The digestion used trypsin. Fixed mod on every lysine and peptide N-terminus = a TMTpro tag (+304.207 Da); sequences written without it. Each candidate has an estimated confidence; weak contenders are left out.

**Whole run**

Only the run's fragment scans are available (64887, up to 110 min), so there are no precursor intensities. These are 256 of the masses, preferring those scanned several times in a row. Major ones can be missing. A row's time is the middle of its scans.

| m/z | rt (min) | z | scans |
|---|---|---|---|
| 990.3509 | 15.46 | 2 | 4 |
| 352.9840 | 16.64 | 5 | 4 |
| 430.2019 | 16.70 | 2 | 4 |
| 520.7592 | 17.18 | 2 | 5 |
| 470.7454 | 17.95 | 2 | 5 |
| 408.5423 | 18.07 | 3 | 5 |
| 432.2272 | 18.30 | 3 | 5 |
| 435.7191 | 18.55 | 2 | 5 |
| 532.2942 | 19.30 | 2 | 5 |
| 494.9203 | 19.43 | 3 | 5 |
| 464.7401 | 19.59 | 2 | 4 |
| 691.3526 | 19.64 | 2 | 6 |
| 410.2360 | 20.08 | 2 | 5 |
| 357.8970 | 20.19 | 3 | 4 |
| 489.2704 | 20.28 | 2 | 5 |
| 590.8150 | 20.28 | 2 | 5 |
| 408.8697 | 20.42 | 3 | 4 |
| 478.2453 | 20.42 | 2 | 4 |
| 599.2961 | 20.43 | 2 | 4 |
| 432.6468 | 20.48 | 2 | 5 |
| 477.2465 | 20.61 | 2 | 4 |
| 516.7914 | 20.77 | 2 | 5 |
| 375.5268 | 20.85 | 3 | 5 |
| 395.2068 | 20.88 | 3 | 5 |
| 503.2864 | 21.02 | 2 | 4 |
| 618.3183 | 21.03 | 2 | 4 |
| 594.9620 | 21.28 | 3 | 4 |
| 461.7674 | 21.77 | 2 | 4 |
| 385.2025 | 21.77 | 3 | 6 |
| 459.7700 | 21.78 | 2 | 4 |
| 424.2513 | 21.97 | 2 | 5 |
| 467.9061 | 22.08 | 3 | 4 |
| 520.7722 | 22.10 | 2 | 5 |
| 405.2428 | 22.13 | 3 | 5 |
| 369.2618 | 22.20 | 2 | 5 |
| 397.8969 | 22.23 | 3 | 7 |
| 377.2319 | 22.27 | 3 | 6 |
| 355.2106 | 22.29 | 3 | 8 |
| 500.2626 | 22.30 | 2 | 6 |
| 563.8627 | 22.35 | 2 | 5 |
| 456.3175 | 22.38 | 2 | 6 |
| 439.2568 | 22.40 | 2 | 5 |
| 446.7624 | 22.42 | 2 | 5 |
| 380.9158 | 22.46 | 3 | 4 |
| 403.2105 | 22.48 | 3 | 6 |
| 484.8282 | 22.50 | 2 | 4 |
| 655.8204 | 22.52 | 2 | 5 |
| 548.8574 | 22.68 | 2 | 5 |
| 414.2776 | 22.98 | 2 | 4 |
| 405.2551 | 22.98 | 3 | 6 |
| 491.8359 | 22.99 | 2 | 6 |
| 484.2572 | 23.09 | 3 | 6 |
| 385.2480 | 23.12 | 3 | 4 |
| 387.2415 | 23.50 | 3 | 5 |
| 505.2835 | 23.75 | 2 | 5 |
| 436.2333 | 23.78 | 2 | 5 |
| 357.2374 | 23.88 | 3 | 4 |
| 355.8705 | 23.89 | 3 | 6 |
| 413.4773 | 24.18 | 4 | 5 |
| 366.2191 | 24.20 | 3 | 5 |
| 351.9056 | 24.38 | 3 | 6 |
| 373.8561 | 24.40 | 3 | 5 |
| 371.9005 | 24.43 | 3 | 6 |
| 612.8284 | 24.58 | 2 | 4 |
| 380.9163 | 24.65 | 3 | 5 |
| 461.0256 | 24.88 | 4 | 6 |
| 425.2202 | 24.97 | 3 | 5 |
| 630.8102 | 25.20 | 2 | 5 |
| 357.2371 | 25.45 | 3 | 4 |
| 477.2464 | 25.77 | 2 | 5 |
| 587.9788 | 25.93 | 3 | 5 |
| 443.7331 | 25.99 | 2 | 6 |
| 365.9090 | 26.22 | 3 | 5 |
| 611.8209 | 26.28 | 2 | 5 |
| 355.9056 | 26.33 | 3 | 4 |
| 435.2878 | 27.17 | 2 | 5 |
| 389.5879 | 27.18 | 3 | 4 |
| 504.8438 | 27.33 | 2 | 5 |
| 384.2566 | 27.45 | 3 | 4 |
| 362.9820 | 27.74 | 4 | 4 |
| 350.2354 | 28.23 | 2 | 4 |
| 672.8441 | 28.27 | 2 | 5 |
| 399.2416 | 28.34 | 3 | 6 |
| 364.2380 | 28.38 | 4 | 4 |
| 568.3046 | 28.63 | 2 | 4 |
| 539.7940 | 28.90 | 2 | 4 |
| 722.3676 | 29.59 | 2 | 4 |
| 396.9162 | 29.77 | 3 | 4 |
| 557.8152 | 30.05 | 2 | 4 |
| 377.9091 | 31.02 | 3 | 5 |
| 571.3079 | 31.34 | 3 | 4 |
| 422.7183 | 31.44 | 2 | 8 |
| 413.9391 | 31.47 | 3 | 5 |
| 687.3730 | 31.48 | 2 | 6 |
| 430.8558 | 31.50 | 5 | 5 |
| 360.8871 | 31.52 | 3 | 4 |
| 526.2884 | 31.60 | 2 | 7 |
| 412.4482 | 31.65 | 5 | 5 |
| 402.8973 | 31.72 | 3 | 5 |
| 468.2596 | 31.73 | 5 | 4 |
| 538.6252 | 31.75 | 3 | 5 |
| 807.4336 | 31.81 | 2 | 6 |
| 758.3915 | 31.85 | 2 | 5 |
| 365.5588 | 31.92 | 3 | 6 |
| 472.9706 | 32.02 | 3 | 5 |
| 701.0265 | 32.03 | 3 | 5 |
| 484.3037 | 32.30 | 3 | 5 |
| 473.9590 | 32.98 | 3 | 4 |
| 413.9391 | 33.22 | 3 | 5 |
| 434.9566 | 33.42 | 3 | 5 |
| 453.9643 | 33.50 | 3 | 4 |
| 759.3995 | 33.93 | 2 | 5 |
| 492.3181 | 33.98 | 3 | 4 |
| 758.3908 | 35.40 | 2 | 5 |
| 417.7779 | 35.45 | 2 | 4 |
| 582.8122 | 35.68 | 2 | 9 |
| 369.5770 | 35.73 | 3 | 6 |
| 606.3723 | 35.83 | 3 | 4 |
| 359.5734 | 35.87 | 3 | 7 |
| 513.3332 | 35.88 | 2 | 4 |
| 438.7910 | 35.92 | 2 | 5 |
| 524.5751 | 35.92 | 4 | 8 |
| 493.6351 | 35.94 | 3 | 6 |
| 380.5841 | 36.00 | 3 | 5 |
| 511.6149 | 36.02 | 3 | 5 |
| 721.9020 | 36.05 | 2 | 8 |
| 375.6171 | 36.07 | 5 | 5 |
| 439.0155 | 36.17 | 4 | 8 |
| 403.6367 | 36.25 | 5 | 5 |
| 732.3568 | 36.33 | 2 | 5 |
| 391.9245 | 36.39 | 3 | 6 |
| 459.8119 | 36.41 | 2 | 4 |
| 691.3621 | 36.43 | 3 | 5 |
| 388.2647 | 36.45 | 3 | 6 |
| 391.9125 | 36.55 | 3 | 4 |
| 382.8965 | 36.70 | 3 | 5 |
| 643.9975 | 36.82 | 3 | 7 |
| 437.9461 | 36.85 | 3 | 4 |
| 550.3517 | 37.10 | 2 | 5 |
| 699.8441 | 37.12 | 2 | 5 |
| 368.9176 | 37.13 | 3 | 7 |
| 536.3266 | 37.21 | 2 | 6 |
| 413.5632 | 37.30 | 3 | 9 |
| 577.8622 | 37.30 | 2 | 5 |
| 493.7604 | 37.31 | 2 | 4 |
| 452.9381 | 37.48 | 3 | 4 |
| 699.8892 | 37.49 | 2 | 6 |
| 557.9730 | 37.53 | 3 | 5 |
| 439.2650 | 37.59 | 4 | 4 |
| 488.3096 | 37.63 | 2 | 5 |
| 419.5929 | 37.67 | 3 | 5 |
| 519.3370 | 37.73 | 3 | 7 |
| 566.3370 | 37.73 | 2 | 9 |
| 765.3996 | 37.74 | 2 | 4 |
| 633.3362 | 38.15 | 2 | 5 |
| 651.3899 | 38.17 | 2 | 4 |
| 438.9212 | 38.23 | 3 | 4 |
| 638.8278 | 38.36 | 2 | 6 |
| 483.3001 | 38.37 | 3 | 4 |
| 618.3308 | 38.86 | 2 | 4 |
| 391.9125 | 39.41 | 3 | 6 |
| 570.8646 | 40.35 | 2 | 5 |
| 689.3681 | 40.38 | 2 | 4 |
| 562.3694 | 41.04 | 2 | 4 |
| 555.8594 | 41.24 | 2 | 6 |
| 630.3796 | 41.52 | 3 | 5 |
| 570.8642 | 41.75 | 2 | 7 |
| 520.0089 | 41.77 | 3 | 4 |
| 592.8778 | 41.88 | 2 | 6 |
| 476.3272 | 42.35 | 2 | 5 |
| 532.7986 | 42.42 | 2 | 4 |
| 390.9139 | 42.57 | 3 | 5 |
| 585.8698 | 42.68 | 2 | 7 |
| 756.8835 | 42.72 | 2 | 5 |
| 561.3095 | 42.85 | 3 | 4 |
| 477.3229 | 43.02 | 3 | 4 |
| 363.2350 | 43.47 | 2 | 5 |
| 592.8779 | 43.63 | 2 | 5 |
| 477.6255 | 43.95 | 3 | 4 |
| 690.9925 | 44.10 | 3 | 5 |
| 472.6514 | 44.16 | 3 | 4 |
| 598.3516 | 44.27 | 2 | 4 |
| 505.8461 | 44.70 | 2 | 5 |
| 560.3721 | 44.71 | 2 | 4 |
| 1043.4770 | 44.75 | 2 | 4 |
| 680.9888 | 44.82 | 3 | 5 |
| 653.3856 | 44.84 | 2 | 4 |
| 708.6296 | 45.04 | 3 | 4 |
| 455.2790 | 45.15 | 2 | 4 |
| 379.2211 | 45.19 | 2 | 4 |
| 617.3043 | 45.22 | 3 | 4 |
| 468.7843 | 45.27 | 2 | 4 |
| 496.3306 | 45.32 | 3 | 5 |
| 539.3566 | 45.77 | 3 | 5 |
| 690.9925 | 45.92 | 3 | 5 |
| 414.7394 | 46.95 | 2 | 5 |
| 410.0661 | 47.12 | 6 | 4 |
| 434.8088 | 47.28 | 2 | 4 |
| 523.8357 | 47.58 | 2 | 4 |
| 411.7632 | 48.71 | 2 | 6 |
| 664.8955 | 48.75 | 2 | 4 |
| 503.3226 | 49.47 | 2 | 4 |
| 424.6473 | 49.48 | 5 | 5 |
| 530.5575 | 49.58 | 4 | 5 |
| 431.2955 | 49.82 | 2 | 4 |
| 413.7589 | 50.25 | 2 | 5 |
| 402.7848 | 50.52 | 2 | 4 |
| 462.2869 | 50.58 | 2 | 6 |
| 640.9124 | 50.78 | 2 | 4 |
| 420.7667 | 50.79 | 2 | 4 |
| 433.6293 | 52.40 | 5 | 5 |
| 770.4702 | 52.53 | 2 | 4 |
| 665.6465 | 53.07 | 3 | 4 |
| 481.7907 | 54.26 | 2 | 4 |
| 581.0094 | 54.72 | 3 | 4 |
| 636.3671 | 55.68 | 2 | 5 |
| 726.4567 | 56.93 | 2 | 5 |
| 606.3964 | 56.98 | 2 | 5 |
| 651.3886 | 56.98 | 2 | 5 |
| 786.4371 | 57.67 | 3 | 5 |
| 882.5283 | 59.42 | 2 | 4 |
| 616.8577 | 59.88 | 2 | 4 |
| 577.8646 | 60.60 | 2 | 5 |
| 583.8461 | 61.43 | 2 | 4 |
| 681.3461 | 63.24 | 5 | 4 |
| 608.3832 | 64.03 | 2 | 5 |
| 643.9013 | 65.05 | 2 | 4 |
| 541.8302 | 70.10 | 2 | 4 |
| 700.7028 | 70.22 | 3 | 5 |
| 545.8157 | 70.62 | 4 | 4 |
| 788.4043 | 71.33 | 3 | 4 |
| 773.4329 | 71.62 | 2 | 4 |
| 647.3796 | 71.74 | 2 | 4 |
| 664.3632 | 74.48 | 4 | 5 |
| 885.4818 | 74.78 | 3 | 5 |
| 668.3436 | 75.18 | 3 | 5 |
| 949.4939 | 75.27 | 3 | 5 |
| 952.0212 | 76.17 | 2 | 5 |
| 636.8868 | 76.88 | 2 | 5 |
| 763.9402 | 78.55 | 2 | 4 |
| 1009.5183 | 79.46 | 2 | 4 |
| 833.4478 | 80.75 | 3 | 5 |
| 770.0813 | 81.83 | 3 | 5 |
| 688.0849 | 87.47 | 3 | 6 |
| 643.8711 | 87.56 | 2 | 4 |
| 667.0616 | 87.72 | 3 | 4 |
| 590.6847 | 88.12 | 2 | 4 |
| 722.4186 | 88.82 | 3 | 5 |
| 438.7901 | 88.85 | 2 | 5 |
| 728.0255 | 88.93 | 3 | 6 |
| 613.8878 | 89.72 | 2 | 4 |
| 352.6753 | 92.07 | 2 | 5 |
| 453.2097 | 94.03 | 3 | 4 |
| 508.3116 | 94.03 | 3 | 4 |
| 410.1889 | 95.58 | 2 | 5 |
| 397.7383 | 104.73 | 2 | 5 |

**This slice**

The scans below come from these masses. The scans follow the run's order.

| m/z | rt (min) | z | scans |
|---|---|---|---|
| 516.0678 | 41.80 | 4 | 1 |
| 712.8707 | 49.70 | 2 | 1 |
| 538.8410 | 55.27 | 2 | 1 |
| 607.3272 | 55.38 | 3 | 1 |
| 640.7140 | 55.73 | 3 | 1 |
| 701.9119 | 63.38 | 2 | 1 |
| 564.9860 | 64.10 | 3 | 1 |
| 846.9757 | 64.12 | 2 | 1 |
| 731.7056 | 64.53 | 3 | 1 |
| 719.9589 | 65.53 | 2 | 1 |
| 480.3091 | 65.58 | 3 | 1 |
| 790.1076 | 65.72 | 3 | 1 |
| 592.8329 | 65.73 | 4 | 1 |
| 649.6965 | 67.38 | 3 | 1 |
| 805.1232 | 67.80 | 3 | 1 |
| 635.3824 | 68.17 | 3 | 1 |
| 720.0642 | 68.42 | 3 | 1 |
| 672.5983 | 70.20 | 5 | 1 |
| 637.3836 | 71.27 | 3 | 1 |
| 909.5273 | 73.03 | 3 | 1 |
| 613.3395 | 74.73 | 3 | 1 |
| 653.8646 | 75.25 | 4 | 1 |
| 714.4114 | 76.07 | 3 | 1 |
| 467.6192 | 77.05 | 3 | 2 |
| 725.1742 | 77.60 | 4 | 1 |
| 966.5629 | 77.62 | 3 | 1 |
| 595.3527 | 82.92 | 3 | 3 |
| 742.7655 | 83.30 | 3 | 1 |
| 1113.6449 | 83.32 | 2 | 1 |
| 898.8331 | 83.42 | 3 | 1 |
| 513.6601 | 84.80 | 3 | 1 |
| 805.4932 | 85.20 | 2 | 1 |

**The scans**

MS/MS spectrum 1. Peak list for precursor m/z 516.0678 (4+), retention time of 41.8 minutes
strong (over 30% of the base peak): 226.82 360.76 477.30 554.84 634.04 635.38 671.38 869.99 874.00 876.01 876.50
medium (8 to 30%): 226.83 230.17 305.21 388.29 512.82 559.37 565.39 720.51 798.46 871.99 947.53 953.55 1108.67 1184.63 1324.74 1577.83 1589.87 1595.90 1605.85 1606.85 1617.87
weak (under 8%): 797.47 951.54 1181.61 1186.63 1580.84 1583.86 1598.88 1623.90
Top candidate: KTDATTDLKR
Confidence: probable, 90%
Explained peaks: 305.21 is whole tag, 360.76 is y3 2+, 477.30 is b3 2+, 512.82 is b4 2+, 554.84 is y7 2+, 671.38 is b7 2+, 720.51 is y3, 1108.67 is y7, 1324.74 is y9

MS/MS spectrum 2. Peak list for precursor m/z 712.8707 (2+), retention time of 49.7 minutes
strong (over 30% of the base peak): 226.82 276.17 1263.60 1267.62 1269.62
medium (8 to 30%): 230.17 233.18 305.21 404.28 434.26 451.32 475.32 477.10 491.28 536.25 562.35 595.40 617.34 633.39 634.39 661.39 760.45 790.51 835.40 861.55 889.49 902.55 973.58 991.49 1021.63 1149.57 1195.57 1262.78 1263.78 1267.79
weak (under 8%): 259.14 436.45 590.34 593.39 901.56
Top candidate: EGVAVEMETR
Confidence: secure, 99%
Explained peaks: 259.14 is y2-NH3, 276.17 is y2, 305.21 is whole tag, 434.26 is b1, 491.28 is b2, 536.25 is y4, 562.35 is a3, 590.34 is b3, 633.39 is a4, 661.39 is b4, 760.45 is b5, 835.40 is y7, 889.49 is b6, 991.49 is y9, 1149.57 is b8

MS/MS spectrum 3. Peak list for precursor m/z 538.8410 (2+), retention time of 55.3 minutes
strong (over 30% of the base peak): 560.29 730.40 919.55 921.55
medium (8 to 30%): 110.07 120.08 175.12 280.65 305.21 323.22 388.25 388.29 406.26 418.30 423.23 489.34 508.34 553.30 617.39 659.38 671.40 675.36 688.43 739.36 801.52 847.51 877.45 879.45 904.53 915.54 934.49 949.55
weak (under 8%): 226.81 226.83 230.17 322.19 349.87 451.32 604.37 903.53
Top candidate: LAQALTR
Confidence: probable, 85%
Also possible: none of these, outside chance, 15%
Explained peaks: 175.12 is y1, 305.21 is whole tag, 418.30 is b1, 489.34 is b2, 617.39 is b3, 659.38 is y6, 671.40 is b4-NH3, 688.43 is b4, 801.52 is b5
Probable second peptide in the scan: TM[Oxidation]EGFGIHTFR, charge 3, m/z 539.28; its peaks: 322.19 is y2, 423.23 is y3, 553.30 is b2, 560.29 is y4, 730.40 is y6, 739.36 is b4, 934.49 is y8

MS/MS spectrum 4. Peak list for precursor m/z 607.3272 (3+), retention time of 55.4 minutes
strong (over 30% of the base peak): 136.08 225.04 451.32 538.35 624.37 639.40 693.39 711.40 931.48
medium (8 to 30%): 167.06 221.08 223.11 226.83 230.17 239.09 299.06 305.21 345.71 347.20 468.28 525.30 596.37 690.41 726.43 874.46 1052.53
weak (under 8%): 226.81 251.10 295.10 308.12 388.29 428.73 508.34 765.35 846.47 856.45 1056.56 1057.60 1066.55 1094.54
Top candidate: YGVSYGYSTSK
Confidence: secure, 99%
Explained peaks: 136.08 is imm Y, 223.11 is SY-CO internal, 251.10 is SY internal, 305.21 is whole tag, 308.12 is SYG internal, 451.32 is y1, 468.28 is b1, 525.30 is b2, 538.35 is y2, 596.37 is a3, 624.37 is b3, 639.40 is y3, 693.39 is b4-H2O, 711.40 is b4, 726.43 is y4, 846.47 is a5, 856.45 is b5-H2O, 874.46 is b5, 931.48 is b6, 1066.55 is a7, 1094.54 is b7

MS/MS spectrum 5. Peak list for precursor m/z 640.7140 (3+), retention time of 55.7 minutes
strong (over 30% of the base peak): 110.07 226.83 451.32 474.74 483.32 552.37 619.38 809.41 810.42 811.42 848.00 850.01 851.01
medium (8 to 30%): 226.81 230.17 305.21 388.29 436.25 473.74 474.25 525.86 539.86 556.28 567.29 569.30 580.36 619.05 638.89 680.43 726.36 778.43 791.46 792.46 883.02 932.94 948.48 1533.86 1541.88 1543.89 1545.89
Top candidate: LKDIM[Oxidation]DEK
Confidence: probable, 90%
Explained peaks: 305.21 is whole tag, 451.32 is y1, 483.32 is b3 2+, 539.86 is b4 2+, 580.36 is y2, 619.38 is parent-CH4SO 3+, 778.43 is y4-CH4SO

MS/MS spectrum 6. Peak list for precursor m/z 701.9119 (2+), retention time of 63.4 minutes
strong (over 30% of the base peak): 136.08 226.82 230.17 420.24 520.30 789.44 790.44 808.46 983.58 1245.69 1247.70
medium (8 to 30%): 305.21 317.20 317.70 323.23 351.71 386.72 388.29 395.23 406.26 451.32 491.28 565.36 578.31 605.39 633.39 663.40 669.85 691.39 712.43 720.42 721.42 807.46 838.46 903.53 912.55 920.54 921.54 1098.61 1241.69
Top candidate: N[Deamidated]ASLFNK
Confidence: secure, 99%
Explained peaks: 305.21 is whole tag, 420.24 is b1, 451.32 is y1, 491.28 is b2, 565.36 is y2, 578.31 is b3, 663.40 is a4, 691.39 is b4, 712.43 is y3, 838.46 is b5, 912.55 is y5, 983.58 is y6

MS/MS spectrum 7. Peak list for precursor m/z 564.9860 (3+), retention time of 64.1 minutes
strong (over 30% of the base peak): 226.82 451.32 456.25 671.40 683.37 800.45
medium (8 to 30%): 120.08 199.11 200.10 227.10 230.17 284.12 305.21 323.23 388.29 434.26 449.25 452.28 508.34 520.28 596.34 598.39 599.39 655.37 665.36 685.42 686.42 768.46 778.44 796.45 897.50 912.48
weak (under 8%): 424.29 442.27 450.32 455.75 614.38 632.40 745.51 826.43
Top candidate: FSGSIPEGYK
Confidence: secure, 99%
Explained peaks: 120.08 is imm F, 199.11 is PE-CO internal, 227.10 is PE internal, 284.12 is PEG internal, 305.21 is whole tag, 424.29 is a1, 449.25 is y5 2+, 451.32 is y1, 452.28 is b1, 596.34 is b3, 614.38 is y2, 655.37 is a4, 665.36 is b4-H2O, 671.40 is y3, 683.37 is b4, 768.46 is a5, 778.44 is b5-H2O, 796.45 is b5, 800.45 is y4, 897.50 is y5

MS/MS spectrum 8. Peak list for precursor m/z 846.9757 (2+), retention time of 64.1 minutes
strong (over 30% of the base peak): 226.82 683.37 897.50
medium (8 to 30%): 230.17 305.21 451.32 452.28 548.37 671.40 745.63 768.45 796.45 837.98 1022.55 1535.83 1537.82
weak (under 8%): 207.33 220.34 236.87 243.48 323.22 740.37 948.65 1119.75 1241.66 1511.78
The same neutral mass as scan 7, at another charge and at about the same time. The peaks in common include that scan's b1, b4, b5, y1, y3 and y5.
Top candidate: FSGSIPEGYK
Confidence: secure, 99%
Explained peaks: 305.21 is whole tag, 451.32 is y1, 452.28 is b1, 671.40 is y3, 683.37 is b4, 768.45 is a5, 796.45 is b5, 837.98 is parent-H2O 2+, 897.50 is y5, 1022.55 is b7, 1241.66 is y9

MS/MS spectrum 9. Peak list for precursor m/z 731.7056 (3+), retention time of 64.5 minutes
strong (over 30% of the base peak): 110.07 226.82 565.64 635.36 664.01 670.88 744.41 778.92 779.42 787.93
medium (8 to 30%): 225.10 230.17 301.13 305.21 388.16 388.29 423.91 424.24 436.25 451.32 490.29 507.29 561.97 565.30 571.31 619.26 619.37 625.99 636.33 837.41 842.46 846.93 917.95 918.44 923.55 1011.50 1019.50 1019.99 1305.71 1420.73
Top candidate: MAESNKAFSHYNW
Confidence: secure, 99%
Explained peaks: 110.07 is imm H, 225.10 is SH internal, 301.13 is y2-H2O, 305.21 is whole tag, 388.16 is SHY internal, 436.25 is b1, 507.29 is b2, 619.26 is y4, 635.36 is b6 2+, 636.33 is b3, 670.88 is b7 2+, 744.41 is b8 2+, 778.92 is b9-H2O 2+, 779.42 is b9-NH3 2+, 787.93 is b9 2+, 837.41 is b5

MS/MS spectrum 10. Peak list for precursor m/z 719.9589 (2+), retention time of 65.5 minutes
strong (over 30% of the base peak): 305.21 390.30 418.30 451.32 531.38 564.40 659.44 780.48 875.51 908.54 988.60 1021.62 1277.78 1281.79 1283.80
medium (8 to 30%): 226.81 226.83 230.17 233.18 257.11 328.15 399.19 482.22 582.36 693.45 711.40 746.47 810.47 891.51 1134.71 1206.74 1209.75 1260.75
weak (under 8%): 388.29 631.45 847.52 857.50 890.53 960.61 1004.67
Top candidate: ILQSEIK
Confidence: secure, 99%
Explained peaks: 305.21 is whole tag, 390.30 is a1, 418.30 is b1, 451.32 is y1, 531.38 is b2, 564.40 is y2, 631.45 is a3, 659.44 is b3, 693.45 is y3, 746.47 is b4, 780.48 is y4, 847.52 is a5, 857.50 is b5-H2O, 875.51 is b5, 890.53 is y5-H2O, 891.51 is y5-NH3, 908.54 is y5, 960.61 is a6, 988.60 is b6, 1021.62 is y6

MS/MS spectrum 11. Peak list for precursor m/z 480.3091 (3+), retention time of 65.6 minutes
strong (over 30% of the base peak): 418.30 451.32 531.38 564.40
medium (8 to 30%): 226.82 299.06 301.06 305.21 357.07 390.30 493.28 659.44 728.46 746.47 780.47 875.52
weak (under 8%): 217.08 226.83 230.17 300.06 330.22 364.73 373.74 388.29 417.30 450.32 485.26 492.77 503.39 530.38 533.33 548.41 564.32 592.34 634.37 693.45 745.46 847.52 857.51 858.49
Same neutral mass as scan 10, at another charge and at about the same time. Recurring here: that scan's b2, b3, b4, b5, y1, y2, y3 and y4.
Top candidate: ILQSEIK
Confidence: secure, 99%
Explained peaks: 217.08 is SE internal, 305.21 is whole tag, 390.30 is a1, 418.30 is b1, 451.32 is y1, 503.39 is a2, 531.38 is b2, 564.40 is y2, 659.44 is b3, 693.45 is y3, 728.46 is b4-H2O, 746.47 is b4, 780.47 is y4, 847.52 is a5, 857.51 is b5-H2O, 858.49 is b5-NH3, 875.52 is b5

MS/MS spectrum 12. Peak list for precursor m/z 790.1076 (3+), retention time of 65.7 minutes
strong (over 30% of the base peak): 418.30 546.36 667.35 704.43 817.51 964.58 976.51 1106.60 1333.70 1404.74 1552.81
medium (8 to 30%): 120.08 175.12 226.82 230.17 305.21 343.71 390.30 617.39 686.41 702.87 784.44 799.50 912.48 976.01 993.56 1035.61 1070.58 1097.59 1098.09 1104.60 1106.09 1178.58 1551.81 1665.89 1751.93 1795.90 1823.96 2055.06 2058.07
Top candidate: IQASLFAPNEEEKQR
Confidence: secure, 99%
Explained peaks: 120.08 is imm F, 175.12 is y1, 305.21 is whole tag, 390.30 is a1, 418.30 is b1, 546.36 is b2, 617.39 is b3, 667.35 is y8 2+, 686.41 is b4-H2O, 702.87 is y9 2+, 704.43 is b4, 784.44 is parent-NH3 3+, 799.50 is b5-H2O, 817.51 is b5, 964.58 is b6, 976.01 is y14 2+, 993.56 is y5, 1035.61 is b7, 1097.59 is b14 2+, 1098.09 is b14 2+ isotope, 1104.60 is y6-H2O, 1333.70 is y8, 1404.74 is y9, 1551.81 is y10, 1552.81 is y10 isotope, 1751.93 is y12

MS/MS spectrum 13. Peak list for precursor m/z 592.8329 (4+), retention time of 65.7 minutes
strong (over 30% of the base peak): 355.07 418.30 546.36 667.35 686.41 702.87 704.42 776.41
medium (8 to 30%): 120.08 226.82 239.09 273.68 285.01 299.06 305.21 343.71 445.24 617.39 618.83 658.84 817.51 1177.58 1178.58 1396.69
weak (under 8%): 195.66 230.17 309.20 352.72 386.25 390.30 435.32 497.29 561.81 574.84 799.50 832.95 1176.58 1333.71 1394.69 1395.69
Same neutral mass as scan 12, at another charge and at about the same time. Recurring here: that scan's b1, b2, b3, b4, b5, y8 2+ and y9 2+.
Top candidate: IQASLFAPNEEEKQR
Confidence: secure, 99%
Explained peaks: 120.08 is imm F, 305.21 is whole tag, 390.30 is a1, 418.30 is b1, 445.24 is y8 3+, 497.29 is y5 2+, 546.36 is b2, 561.81 is y6 2+, 617.39 is b3, 618.83 is y7 2+, 658.84 is y8-NH3 2+, 667.35 is y8 2+, 686.41 is b4-H2O, 702.87 is y9 2+, 704.42 is b4, 776.41 is y10 2+, 799.50 is b5-H2O, 817.51 is b5, 832.95 is y11 2+

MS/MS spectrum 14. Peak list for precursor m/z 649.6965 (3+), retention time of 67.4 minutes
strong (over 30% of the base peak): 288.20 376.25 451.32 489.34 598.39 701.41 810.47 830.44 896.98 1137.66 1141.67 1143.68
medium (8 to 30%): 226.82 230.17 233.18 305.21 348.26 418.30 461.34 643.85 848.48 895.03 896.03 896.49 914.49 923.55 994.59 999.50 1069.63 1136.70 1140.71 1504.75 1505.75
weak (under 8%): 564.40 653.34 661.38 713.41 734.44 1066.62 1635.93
Top candidate: LGADGNALFRQPDLR
Confidence: uncertain, 60%
Also possible: none of these, uncertain, 40%
Explained peaks: 288.20 is y2, 305.21 is whole tag, 418.30 is b1, 643.85 is y11 2+, 661.38 is b4, 830.44 is b13 2+, 914.49 is y7-NH3

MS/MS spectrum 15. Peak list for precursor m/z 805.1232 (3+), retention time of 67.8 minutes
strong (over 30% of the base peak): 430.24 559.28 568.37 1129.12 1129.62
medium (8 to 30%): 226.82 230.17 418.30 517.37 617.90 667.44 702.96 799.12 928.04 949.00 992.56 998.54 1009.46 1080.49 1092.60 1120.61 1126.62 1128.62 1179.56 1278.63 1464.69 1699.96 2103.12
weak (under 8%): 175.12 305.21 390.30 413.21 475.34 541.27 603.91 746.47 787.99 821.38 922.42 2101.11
Top candidate: LVKGEVVASTFDEPASR
Confidence: secure, 99%
Explained peaks: 175.12 is y1, 305.21 is whole tag, 390.30 is a1, 413.21 is y4-NH3, 418.30 is b1, 430.24 is y4, 475.34 is b3 2+, 517.37 is b2, 541.27 is y5-H2O, 559.28 is y5, 568.37 is b5 2+, 617.90 is b6 2+, 667.44 is b7 2+, 702.96 is b8 2+, 746.47 is b9 2+, 787.99 is b10-H2O 2+, 799.12 is parent-H2O 3+, 821.38 is y7, 922.42 is y8, 928.04 is b12 2+, 949.00 is y15 2+, 992.56 is b13 2+, 998.54 is y16 2+, 1009.46 is y9, 1080.49 is y10, 1179.56 is y11, 1278.63 is y12, 1464.69 is y14

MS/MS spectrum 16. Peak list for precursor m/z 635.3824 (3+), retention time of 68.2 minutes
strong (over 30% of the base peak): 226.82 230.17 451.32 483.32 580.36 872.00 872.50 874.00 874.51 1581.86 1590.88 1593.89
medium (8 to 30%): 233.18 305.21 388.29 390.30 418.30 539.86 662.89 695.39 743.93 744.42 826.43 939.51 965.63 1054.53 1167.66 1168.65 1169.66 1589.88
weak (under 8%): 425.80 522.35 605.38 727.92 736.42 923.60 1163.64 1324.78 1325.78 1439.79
Relative to scan 5, the neutral mass is about 15.99 Da lighter. Shared peaks include scan 5's b3 2+, b4 2+, y1 and y2.
Top candidate: LKDIMDEK
Confidence: secure, 99%
Explained peaks: 305.21 is whole tag, 390.30 is a1, 418.30 is b1, 425.80 is b2 2+, 451.32 is y1, 483.32 is b3 2+, 539.86 is b4 2+, 580.36 is y2, 605.38 is b5 2+, 662.89 is b6 2+, 695.39 is y3, 743.93 is y7 2+, 744.42 is y7 2+ isotope, 826.43 is y4, 939.51 is y5, 965.63 is b3, 1054.53 is y6, 1324.78 is b6, 1325.78 is b6 isotope

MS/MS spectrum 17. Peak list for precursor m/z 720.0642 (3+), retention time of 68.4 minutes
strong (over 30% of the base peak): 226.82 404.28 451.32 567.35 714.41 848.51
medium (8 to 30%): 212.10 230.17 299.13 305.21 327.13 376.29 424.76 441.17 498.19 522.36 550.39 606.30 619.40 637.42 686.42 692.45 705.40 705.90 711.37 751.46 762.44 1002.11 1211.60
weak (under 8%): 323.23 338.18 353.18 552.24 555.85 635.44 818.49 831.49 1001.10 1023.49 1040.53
Top candidate: VYFPNDNGVPNSVK
Confidence: secure, 99%
Explained peaks: 212.10 is PN internal, 299.13 is PNS internal, 305.21 is whole tag, 327.13 is PND internal, 376.29 is a1, 404.28 is b1, 424.76 is y5 2+, 441.17 is PNDN internal, 451.32 is y1, 498.19 is PNDNG internal, 550.39 is y2, 567.35 is b2, 619.40 is y3-H2O, 637.42 is y3, 686.42 is a3, 714.41 is b3, 751.46 is y4, 831.49 is y5-NH3, 848.51 is y5, 1040.53 is b6, 1211.60 is b8

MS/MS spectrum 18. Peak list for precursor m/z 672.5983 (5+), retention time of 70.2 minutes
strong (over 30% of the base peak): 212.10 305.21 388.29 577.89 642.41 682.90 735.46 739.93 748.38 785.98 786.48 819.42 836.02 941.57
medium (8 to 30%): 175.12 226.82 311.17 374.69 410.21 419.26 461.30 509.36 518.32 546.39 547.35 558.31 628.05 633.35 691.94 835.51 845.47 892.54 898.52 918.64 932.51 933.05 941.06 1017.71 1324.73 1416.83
Top candidate: NVDDALKNPNVTSVEHVVVLKR
Confidence: secure, 99%
Explained peaks: 175.12 is y1, 212.10 is NP internal, 305.21 is whole tag, 311.17 is PNV internal, 419.26 is b1, 509.36 is y6 2+, 518.32 is b2, 546.39 is LK internal, 547.35 is KN internal, 577.89 is y7 2+, 633.35 is b3, 642.41 is y8 2+, 682.90 is b7 2+, 691.94 is y9 2+, 735.46 is y10 2+, 739.93 is b8 2+, 748.38 is b4, 785.98 is y11 2+, 786.48 is y11 2+ isotope, 819.42 is b5, 835.51 is y12 2+, 836.02 is y12 2+ isotope, 845.47 is b10 2+, 892.54 is y13 2+, 918.64 is y5, 932.51 is b6, 941.06 is y14 2+, 941.57 is y14 2+ isotope, 1017.71 is y6

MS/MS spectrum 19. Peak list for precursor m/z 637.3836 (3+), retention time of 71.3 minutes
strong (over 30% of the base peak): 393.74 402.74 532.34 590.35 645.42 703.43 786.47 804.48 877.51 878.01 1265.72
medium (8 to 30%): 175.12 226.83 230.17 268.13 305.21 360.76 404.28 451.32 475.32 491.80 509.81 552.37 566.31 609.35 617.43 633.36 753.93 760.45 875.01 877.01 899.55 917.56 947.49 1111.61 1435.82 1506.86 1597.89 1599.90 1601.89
Top candidate: VAGIPGEFDKLR
Confidence: secure, 99%
Explained peaks: 175.12 is y1, 305.21 is whole tag, 360.76 is y3 2+, 404.28 is b1, 475.32 is b2, 491.80 is y5 2+, 532.34 is b3, 617.43 is a4, 633.36 is y8 2+, 645.42 is b4, 753.93 is y11 2+, 1265.72 is y8, 1435.82 is y10, 1506.86 is y11

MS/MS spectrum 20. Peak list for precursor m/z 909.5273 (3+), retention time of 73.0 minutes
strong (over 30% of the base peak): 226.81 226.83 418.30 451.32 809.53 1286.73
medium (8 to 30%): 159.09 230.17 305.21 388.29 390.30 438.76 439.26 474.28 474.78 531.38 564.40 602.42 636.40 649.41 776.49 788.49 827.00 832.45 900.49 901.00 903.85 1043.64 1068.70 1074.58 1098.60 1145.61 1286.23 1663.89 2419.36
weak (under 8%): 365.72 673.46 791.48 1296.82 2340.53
Top candidate: IIAADNGDAWVEVKGQK
Confidence: secure, 99%
Explained peaks: 159.09 is imm W, 305.21 is whole tag, 390.30 is a1, 418.30 is b1, 451.32 is y1, 531.38 is b2, 602.42 is b3, 636.40 is y3, 673.46 is b4, 788.49 is b5, 791.48 is y8 2+, 827.00 is y9 2+, 903.85 is parent-NH3 3+, 1068.70 is y4, 1074.58 is b8, 1098.60 is y15 2+, 1145.61 is b9, 1296.82 is y6

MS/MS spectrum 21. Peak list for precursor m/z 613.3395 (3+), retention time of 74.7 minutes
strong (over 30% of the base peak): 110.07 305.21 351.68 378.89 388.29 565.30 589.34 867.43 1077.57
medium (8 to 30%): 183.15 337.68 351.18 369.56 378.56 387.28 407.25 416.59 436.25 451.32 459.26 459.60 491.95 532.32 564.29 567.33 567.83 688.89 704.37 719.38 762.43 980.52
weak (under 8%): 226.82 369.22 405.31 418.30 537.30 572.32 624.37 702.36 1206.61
Top candidate: ISQEM[Oxidation]MALYK
Confidence: uncertain, 50%
Also possible: ISQEMM[Oxidation]ALYK, uncertain, 40%
The fragments leave the site open.
Explained peaks for the leading candidate: 305.21 is whole tag, 418.30 is b1, 451.32 is y1, 702.36 is y9-NH3 2+, 762.43 is b4, 1206.61 is b8-H2O
Probable second peptide in the scan: MEHKIEPLYDGPLFR, charge 4, m/z 614.09; its peaks: 532.32 is y4, 565.30 is b2, 589.34 is y5, 704.37 is y6, 867.43 is y7, 980.52 is y8, 1077.57 is y9

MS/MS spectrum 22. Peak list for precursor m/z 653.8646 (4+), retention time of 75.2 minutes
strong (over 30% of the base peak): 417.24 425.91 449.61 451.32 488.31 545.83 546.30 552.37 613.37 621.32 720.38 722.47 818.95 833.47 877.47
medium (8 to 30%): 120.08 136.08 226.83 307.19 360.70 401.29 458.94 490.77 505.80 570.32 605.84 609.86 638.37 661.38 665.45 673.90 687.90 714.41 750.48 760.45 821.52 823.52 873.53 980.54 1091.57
Top candidate: KTHN[Deamidated]QGVFDVYTPDILR
Confidence: secure, 98%
Explained peaks: 120.08 is imm F, 136.08 is imm Y, 307.19 is y5 2+, 401.29 is y3, 425.91 is b6 3+, 458.94 is b7 3+, 488.31 is b3 2+, 545.83 is b4 2+, 609.86 is b5 2+, 613.37 is y5, 638.37 is b6 2+, 687.90 is b7 2+, 714.41 is y6, 818.95 is b9 2+, 877.47 is y7, 1091.57 is y9

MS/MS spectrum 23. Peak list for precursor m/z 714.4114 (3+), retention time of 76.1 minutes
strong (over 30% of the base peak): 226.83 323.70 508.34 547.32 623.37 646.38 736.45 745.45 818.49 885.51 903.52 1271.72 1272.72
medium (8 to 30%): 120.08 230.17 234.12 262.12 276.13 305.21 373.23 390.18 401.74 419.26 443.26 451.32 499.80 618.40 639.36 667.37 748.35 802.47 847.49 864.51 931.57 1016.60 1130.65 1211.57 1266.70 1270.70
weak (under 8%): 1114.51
Top candidate: NQVVGTINFQLDGK
Confidence: secure, 99%
Explained peaks: 120.08 is imm F, 234.12 is NF-CO internal, 262.12 is NF internal, 276.13 is FQ internal, 305.21 is whole tag, 390.18 is NFQ internal, 419.26 is b1, 451.32 is y1, 508.34 is y2, 547.32 is b2, 623.37 is y3, 646.38 is b3, 736.45 is y4, 745.45 is b4, 802.47 is b5, 847.49 is y5-NH3, 864.51 is y5, 885.51 is b6-H2O, 903.52 is b6, 1016.60 is b7, 1130.65 is b8
Probable second peptide in the scan: TVLEALPAASHPMDVMR, charge 3, m/z 714.72; its peaks: 748.35 is y6, 818.49 is b5, 931.57 is b6, 1114.51 is y10, 1211.57 is y11

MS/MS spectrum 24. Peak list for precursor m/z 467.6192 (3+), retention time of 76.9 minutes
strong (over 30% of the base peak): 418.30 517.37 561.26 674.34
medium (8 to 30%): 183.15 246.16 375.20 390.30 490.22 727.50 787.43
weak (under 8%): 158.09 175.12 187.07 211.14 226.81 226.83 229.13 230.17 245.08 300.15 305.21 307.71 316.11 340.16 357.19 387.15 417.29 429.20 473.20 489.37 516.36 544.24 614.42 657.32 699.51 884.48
Top candidate: LVPIIADEAR
Confidence: secure, 99%
Explained peaks: 158.09 is y1-NH3, 175.12 is y1, 183.15 is PI-CO internal, 187.07 is AD internal, 211.14 is PI internal, 229.13 is y2-NH3, 245.08 is DE internal, 246.16 is y2, 300.15 is IAD internal, 305.21 is whole tag, 316.11 is ADE internal, 357.19 is y3-H2O, 375.20 is y3, 387.15 is ADEA internal, 390.30 is a1, 418.30 is b1, 429.20 is IADE internal, 473.20 is y4-NH3, 489.37 is a2, 490.22 is y4, 517.37 is b2, 544.24 is y5-NH3, 561.26 is y5, 614.42 is b3, 657.32 is y6-NH3, 674.34 is y6, 699.51 is a4, 727.50 is b4, 787.43 is y7, 884.48 is y8

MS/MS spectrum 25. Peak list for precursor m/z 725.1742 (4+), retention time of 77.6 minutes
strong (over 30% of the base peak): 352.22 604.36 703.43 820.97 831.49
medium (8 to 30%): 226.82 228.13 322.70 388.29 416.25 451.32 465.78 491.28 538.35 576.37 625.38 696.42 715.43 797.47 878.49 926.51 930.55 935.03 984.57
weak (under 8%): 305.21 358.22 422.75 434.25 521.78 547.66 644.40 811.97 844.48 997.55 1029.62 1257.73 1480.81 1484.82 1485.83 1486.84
Top candidate: EGIVQVVLDPNKAETASSK
Confidence: secure, 99%
Explained peaks: 228.13 is VQ internal, 305.21 is whole tag, 434.25 is b1, 451.32 is y1, 491.28 is b2, 538.35 is y2, 547.66 is y10 3+, 576.37 is a3, 604.36 is b3, 625.38 is y3, 644.40 is PNK internal, 696.42 is y4, 703.43 is b4, 715.43 is y8 2+, 797.47 is y5, 811.97 is y10-H2O 2+, 820.97 is y10 2+, 831.49 is b5, 844.48 is PNKAE internal, 878.49 is y11 2+, 926.51 is y6, 930.55 is b6, 935.03 is y12 2+, 984.57 is y13 2+, 997.55 is y7, 1029.62 is b7, 1257.73 is b9

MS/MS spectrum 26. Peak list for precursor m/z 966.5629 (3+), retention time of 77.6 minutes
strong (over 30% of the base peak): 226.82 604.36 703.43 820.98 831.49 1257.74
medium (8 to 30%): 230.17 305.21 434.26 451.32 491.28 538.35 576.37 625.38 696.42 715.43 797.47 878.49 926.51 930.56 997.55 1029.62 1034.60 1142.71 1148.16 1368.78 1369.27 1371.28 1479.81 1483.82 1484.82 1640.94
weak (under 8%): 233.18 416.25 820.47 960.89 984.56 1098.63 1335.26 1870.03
Same neutral mass as scan 25, at another charge and at about the same time. Shared peaks include scan 25's y4, y5, y6, y7, y8 2+, y10 2+, y11 2+ and y13 2+.
Top candidate: EGIVQVVLDPNKAETASSK
Confidence: secure, 99%
Explained peaks: 305.21 is whole tag, 434.26 is b1, 451.32 is y1, 491.28 is b2, 538.35 is y2, 576.37 is a3, 604.36 is b3, 625.38 is y3, 696.42 is y4, 703.43 is b4, 715.43 is y8 2+, 797.47 is y5, 820.98 is y10 2+, 831.49 is b5, 878.49 is y11 2+, 926.51 is y6, 930.56 is b6, 960.89 is parent-NH3 3+, 984.56 is y13 2+, 997.55 is y7, 1029.62 is b7, 1142.71 is b8, 1257.74 is b9, 1640.94 is y10

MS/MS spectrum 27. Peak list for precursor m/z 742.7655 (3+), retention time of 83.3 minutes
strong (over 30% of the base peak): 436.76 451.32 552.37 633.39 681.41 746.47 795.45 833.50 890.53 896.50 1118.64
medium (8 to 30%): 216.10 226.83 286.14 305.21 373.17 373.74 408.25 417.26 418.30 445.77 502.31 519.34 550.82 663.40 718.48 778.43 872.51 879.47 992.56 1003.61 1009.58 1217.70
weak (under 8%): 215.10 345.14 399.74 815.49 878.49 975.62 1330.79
Top candidate: LTNLSGIDVLTNETK
Confidence: secure, 99%
Explained peaks: 215.10 is DV internal, 216.10 is TN internal, 286.14 is GID internal, 305.21 is whole tag, 345.14 is TNE internal, 373.17 is SGID internal, 418.30 is b1, 451.32 is y1, 519.34 is b2, 552.37 is y2, 633.39 is b3, 663.40 is y3-H2O, 681.41 is y3, 718.48 is a4, 746.47 is b4, 778.43 is y4-NH3, 795.45 is y4, 815.49 is b5-H2O, 833.50 is b5, 872.51 is b6-H2O, 878.49 is y5-H2O, 879.47 is y5-NH3, 890.53 is b6, 896.50 is y5, 975.62 is a7, 992.56 is y6-NH3, 1003.61 is b7, 1009.58 is y6, 1118.64 is b8, 1217.70 is b9, 1330.79 is b10

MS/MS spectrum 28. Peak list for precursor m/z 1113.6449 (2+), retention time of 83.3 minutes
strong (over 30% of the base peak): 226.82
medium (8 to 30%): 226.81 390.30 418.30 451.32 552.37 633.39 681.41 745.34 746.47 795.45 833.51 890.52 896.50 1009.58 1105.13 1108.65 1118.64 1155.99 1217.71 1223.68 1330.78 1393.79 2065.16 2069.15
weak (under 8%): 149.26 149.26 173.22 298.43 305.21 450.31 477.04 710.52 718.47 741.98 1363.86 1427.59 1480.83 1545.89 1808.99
The same neutral mass as scan 27, at another charge and at about the same time. Shared peaks include that scan's b9, b10, y1, y2, y3, y4, y5 and y6.
Top candidate: LTNLSGIDVLTNETK
Confidence: secure, 99%
Explained peaks: 305.21 is whole tag, 390.30 is a1, 418.30 is b1, 451.32 is y1, 552.37 is y2, 633.39 is b3, 681.41 is y3, 718.47 is a4, 746.47 is b4, 795.45 is y4, 833.51 is b5, 890.52 is b6, 896.50 is y5, 1009.58 is y6, 1105.13 is parent-NH3 2+, 1108.65 is y7, 1118.64 is b8, 1217.71 is b9, 1223.68 is y8, 1330.78 is b10, 1393.79 is y10, 1480.83 is y11, 1545.89 is b12, 1808.99 is y14

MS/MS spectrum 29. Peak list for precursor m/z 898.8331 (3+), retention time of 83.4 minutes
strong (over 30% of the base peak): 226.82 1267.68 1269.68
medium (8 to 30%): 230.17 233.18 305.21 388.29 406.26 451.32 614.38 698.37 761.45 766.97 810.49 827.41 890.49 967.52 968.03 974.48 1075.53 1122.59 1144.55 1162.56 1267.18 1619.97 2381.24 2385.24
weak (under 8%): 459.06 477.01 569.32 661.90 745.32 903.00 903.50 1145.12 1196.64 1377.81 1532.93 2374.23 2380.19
Top candidate: TYEEFTSPLKEFYK
Confidence: secure, 99%
Explained peaks: 305.21 is whole tag, 406.26 is b1, 451.32 is y1, 569.32 is b2, 614.38 is y2, 661.90 is y5 2+, 698.37 is b3, 761.45 is y3, 766.97 is y7 2+, 810.49 is y8 2+, 827.41 is b4, 890.49 is y4, 903.00 is b10 2+, 903.50 is b10 2+ isotope, 967.52 is b11 2+, 968.03 is b11 2+ isotope, 974.48 is b5, 1075.53 is b6, 1122.59 is b13 2+, 1144.55 is b7-H2O, 1145.12 is y13 2+, 1162.56 is b7, 1532.93 is y7, 1619.97 is y8

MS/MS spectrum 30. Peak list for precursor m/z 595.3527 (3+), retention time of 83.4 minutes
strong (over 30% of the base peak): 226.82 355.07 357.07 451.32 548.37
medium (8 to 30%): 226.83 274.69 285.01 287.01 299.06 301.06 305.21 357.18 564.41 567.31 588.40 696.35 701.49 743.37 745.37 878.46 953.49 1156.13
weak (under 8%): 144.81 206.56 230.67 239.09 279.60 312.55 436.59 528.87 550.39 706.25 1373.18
Top candidate: DFELSGIGLPK
Confidence: secure, 99%
Explained peaks: 274.69 is y2 2+, 305.21 is whole tag, 451.32 is y1, 548.37 is y2, 567.31 is b2, 696.35 is b3, 878.46 is b5-H2O, 953.49 is b6

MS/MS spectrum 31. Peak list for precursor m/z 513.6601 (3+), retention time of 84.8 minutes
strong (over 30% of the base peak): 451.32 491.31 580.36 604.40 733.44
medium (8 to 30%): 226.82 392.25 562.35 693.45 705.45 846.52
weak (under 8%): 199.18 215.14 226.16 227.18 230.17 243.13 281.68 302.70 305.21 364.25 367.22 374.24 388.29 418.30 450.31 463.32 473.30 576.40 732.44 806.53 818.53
Top candidate: SVLELIEK
Confidence: secure, 99%
Explained peaks: 199.18 is LI-CO internal, 215.14 is LE-CO internal, 226.16 is y1 2+, 227.18 is LI internal, 243.13 is LE internal, 281.68 is y2-H2O 2+, 305.21 is whole tag, 364.25 is a1, 392.25 is b1, 451.32 is y1, 463.32 is a2, 473.30 is b2-H2O, 491.31 is b2, 562.35 is y2-H2O, 576.40 is a3, 580.36 is y2, 604.40 is b3, 693.45 is y3, 705.45 is a4, 733.44 is b4, 806.53 is y4, 818.53 is a5, 846.52 is b5

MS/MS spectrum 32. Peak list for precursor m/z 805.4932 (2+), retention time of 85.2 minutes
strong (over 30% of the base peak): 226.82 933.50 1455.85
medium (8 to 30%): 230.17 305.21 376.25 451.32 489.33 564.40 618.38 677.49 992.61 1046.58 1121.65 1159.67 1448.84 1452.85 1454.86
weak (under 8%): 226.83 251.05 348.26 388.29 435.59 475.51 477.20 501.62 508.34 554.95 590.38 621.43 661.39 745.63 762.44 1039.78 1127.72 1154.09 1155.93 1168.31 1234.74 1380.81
Top candidate: ALEWEILK
Confidence: secure, 99%
Explained peaks: 305.21 is whole tag, 348.26 is a1, 376.25 is b1, 451.32 is y1, 489.33 is b2, 564.40 is y2, 590.38 is a3, 618.38 is b3, 677.49 is y3, 933.50 is b5, 992.61 is y5, 1046.58 is b6, 1121.65 is y6, 1159.67 is b7, 1234.74 is y7

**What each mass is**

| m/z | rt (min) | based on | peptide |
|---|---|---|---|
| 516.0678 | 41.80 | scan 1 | KTDATTDLKR |
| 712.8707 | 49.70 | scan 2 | EGVAVEMETR |
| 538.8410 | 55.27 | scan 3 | LAQALTR |
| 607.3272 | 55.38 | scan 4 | YGVSYGYSTSK |
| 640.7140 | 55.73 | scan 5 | LKDIM[Oxidation]DEK |
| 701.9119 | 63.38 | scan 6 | N[Deamidated]ASLFNK |
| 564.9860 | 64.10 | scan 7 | FSGSIPEGYK |
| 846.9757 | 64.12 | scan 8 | FSGSIPEGYK |
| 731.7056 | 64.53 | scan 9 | MAESNKAFSHYNW |
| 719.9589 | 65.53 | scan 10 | ILQSEIK |
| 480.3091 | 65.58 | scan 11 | ILQSEIK |
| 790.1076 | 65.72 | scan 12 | IQASLFAPNEEEKQR |
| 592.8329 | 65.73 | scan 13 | IQASLFAPNEEEKQR |
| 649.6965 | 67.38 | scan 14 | LGADGNALFRQPDLR (uncertain) |
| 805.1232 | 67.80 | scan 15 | LVKGEVVASTFDEPASR |
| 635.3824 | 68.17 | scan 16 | LKDIMDEK |
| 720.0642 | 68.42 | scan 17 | VYFPNDNGVPNSVK |
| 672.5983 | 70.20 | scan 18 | NVDDALKNPNVTSVEHVVVLKR |
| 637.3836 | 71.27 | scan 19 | VAGIPGEFDKLR |
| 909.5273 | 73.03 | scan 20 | IIAADNGDAWVEVKGQK |
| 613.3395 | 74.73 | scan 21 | ISQEM[Oxidation]MALYK (site uncertain) |
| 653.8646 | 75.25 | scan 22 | KTHN[Deamidated]QGVFDVYTPDILR |
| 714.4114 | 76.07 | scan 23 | NQVVGTINFQLDGK |
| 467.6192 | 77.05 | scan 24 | LVPIIADEAR |
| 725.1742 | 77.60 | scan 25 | EGIVQVVLDPNKAETASSK |
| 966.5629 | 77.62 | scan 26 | EGIVQVVLDPNKAETASSK |
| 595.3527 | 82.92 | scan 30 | DFELSGIGLPK |
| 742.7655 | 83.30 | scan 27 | LTNLSGIDVLTNETK |
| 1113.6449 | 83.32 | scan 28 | LTNLSGIDVLTNETK |
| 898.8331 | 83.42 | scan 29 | TYEEFTSPLKEFYK |
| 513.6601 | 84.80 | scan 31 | SVLELIEK |
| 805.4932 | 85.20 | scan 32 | ALEWEILK |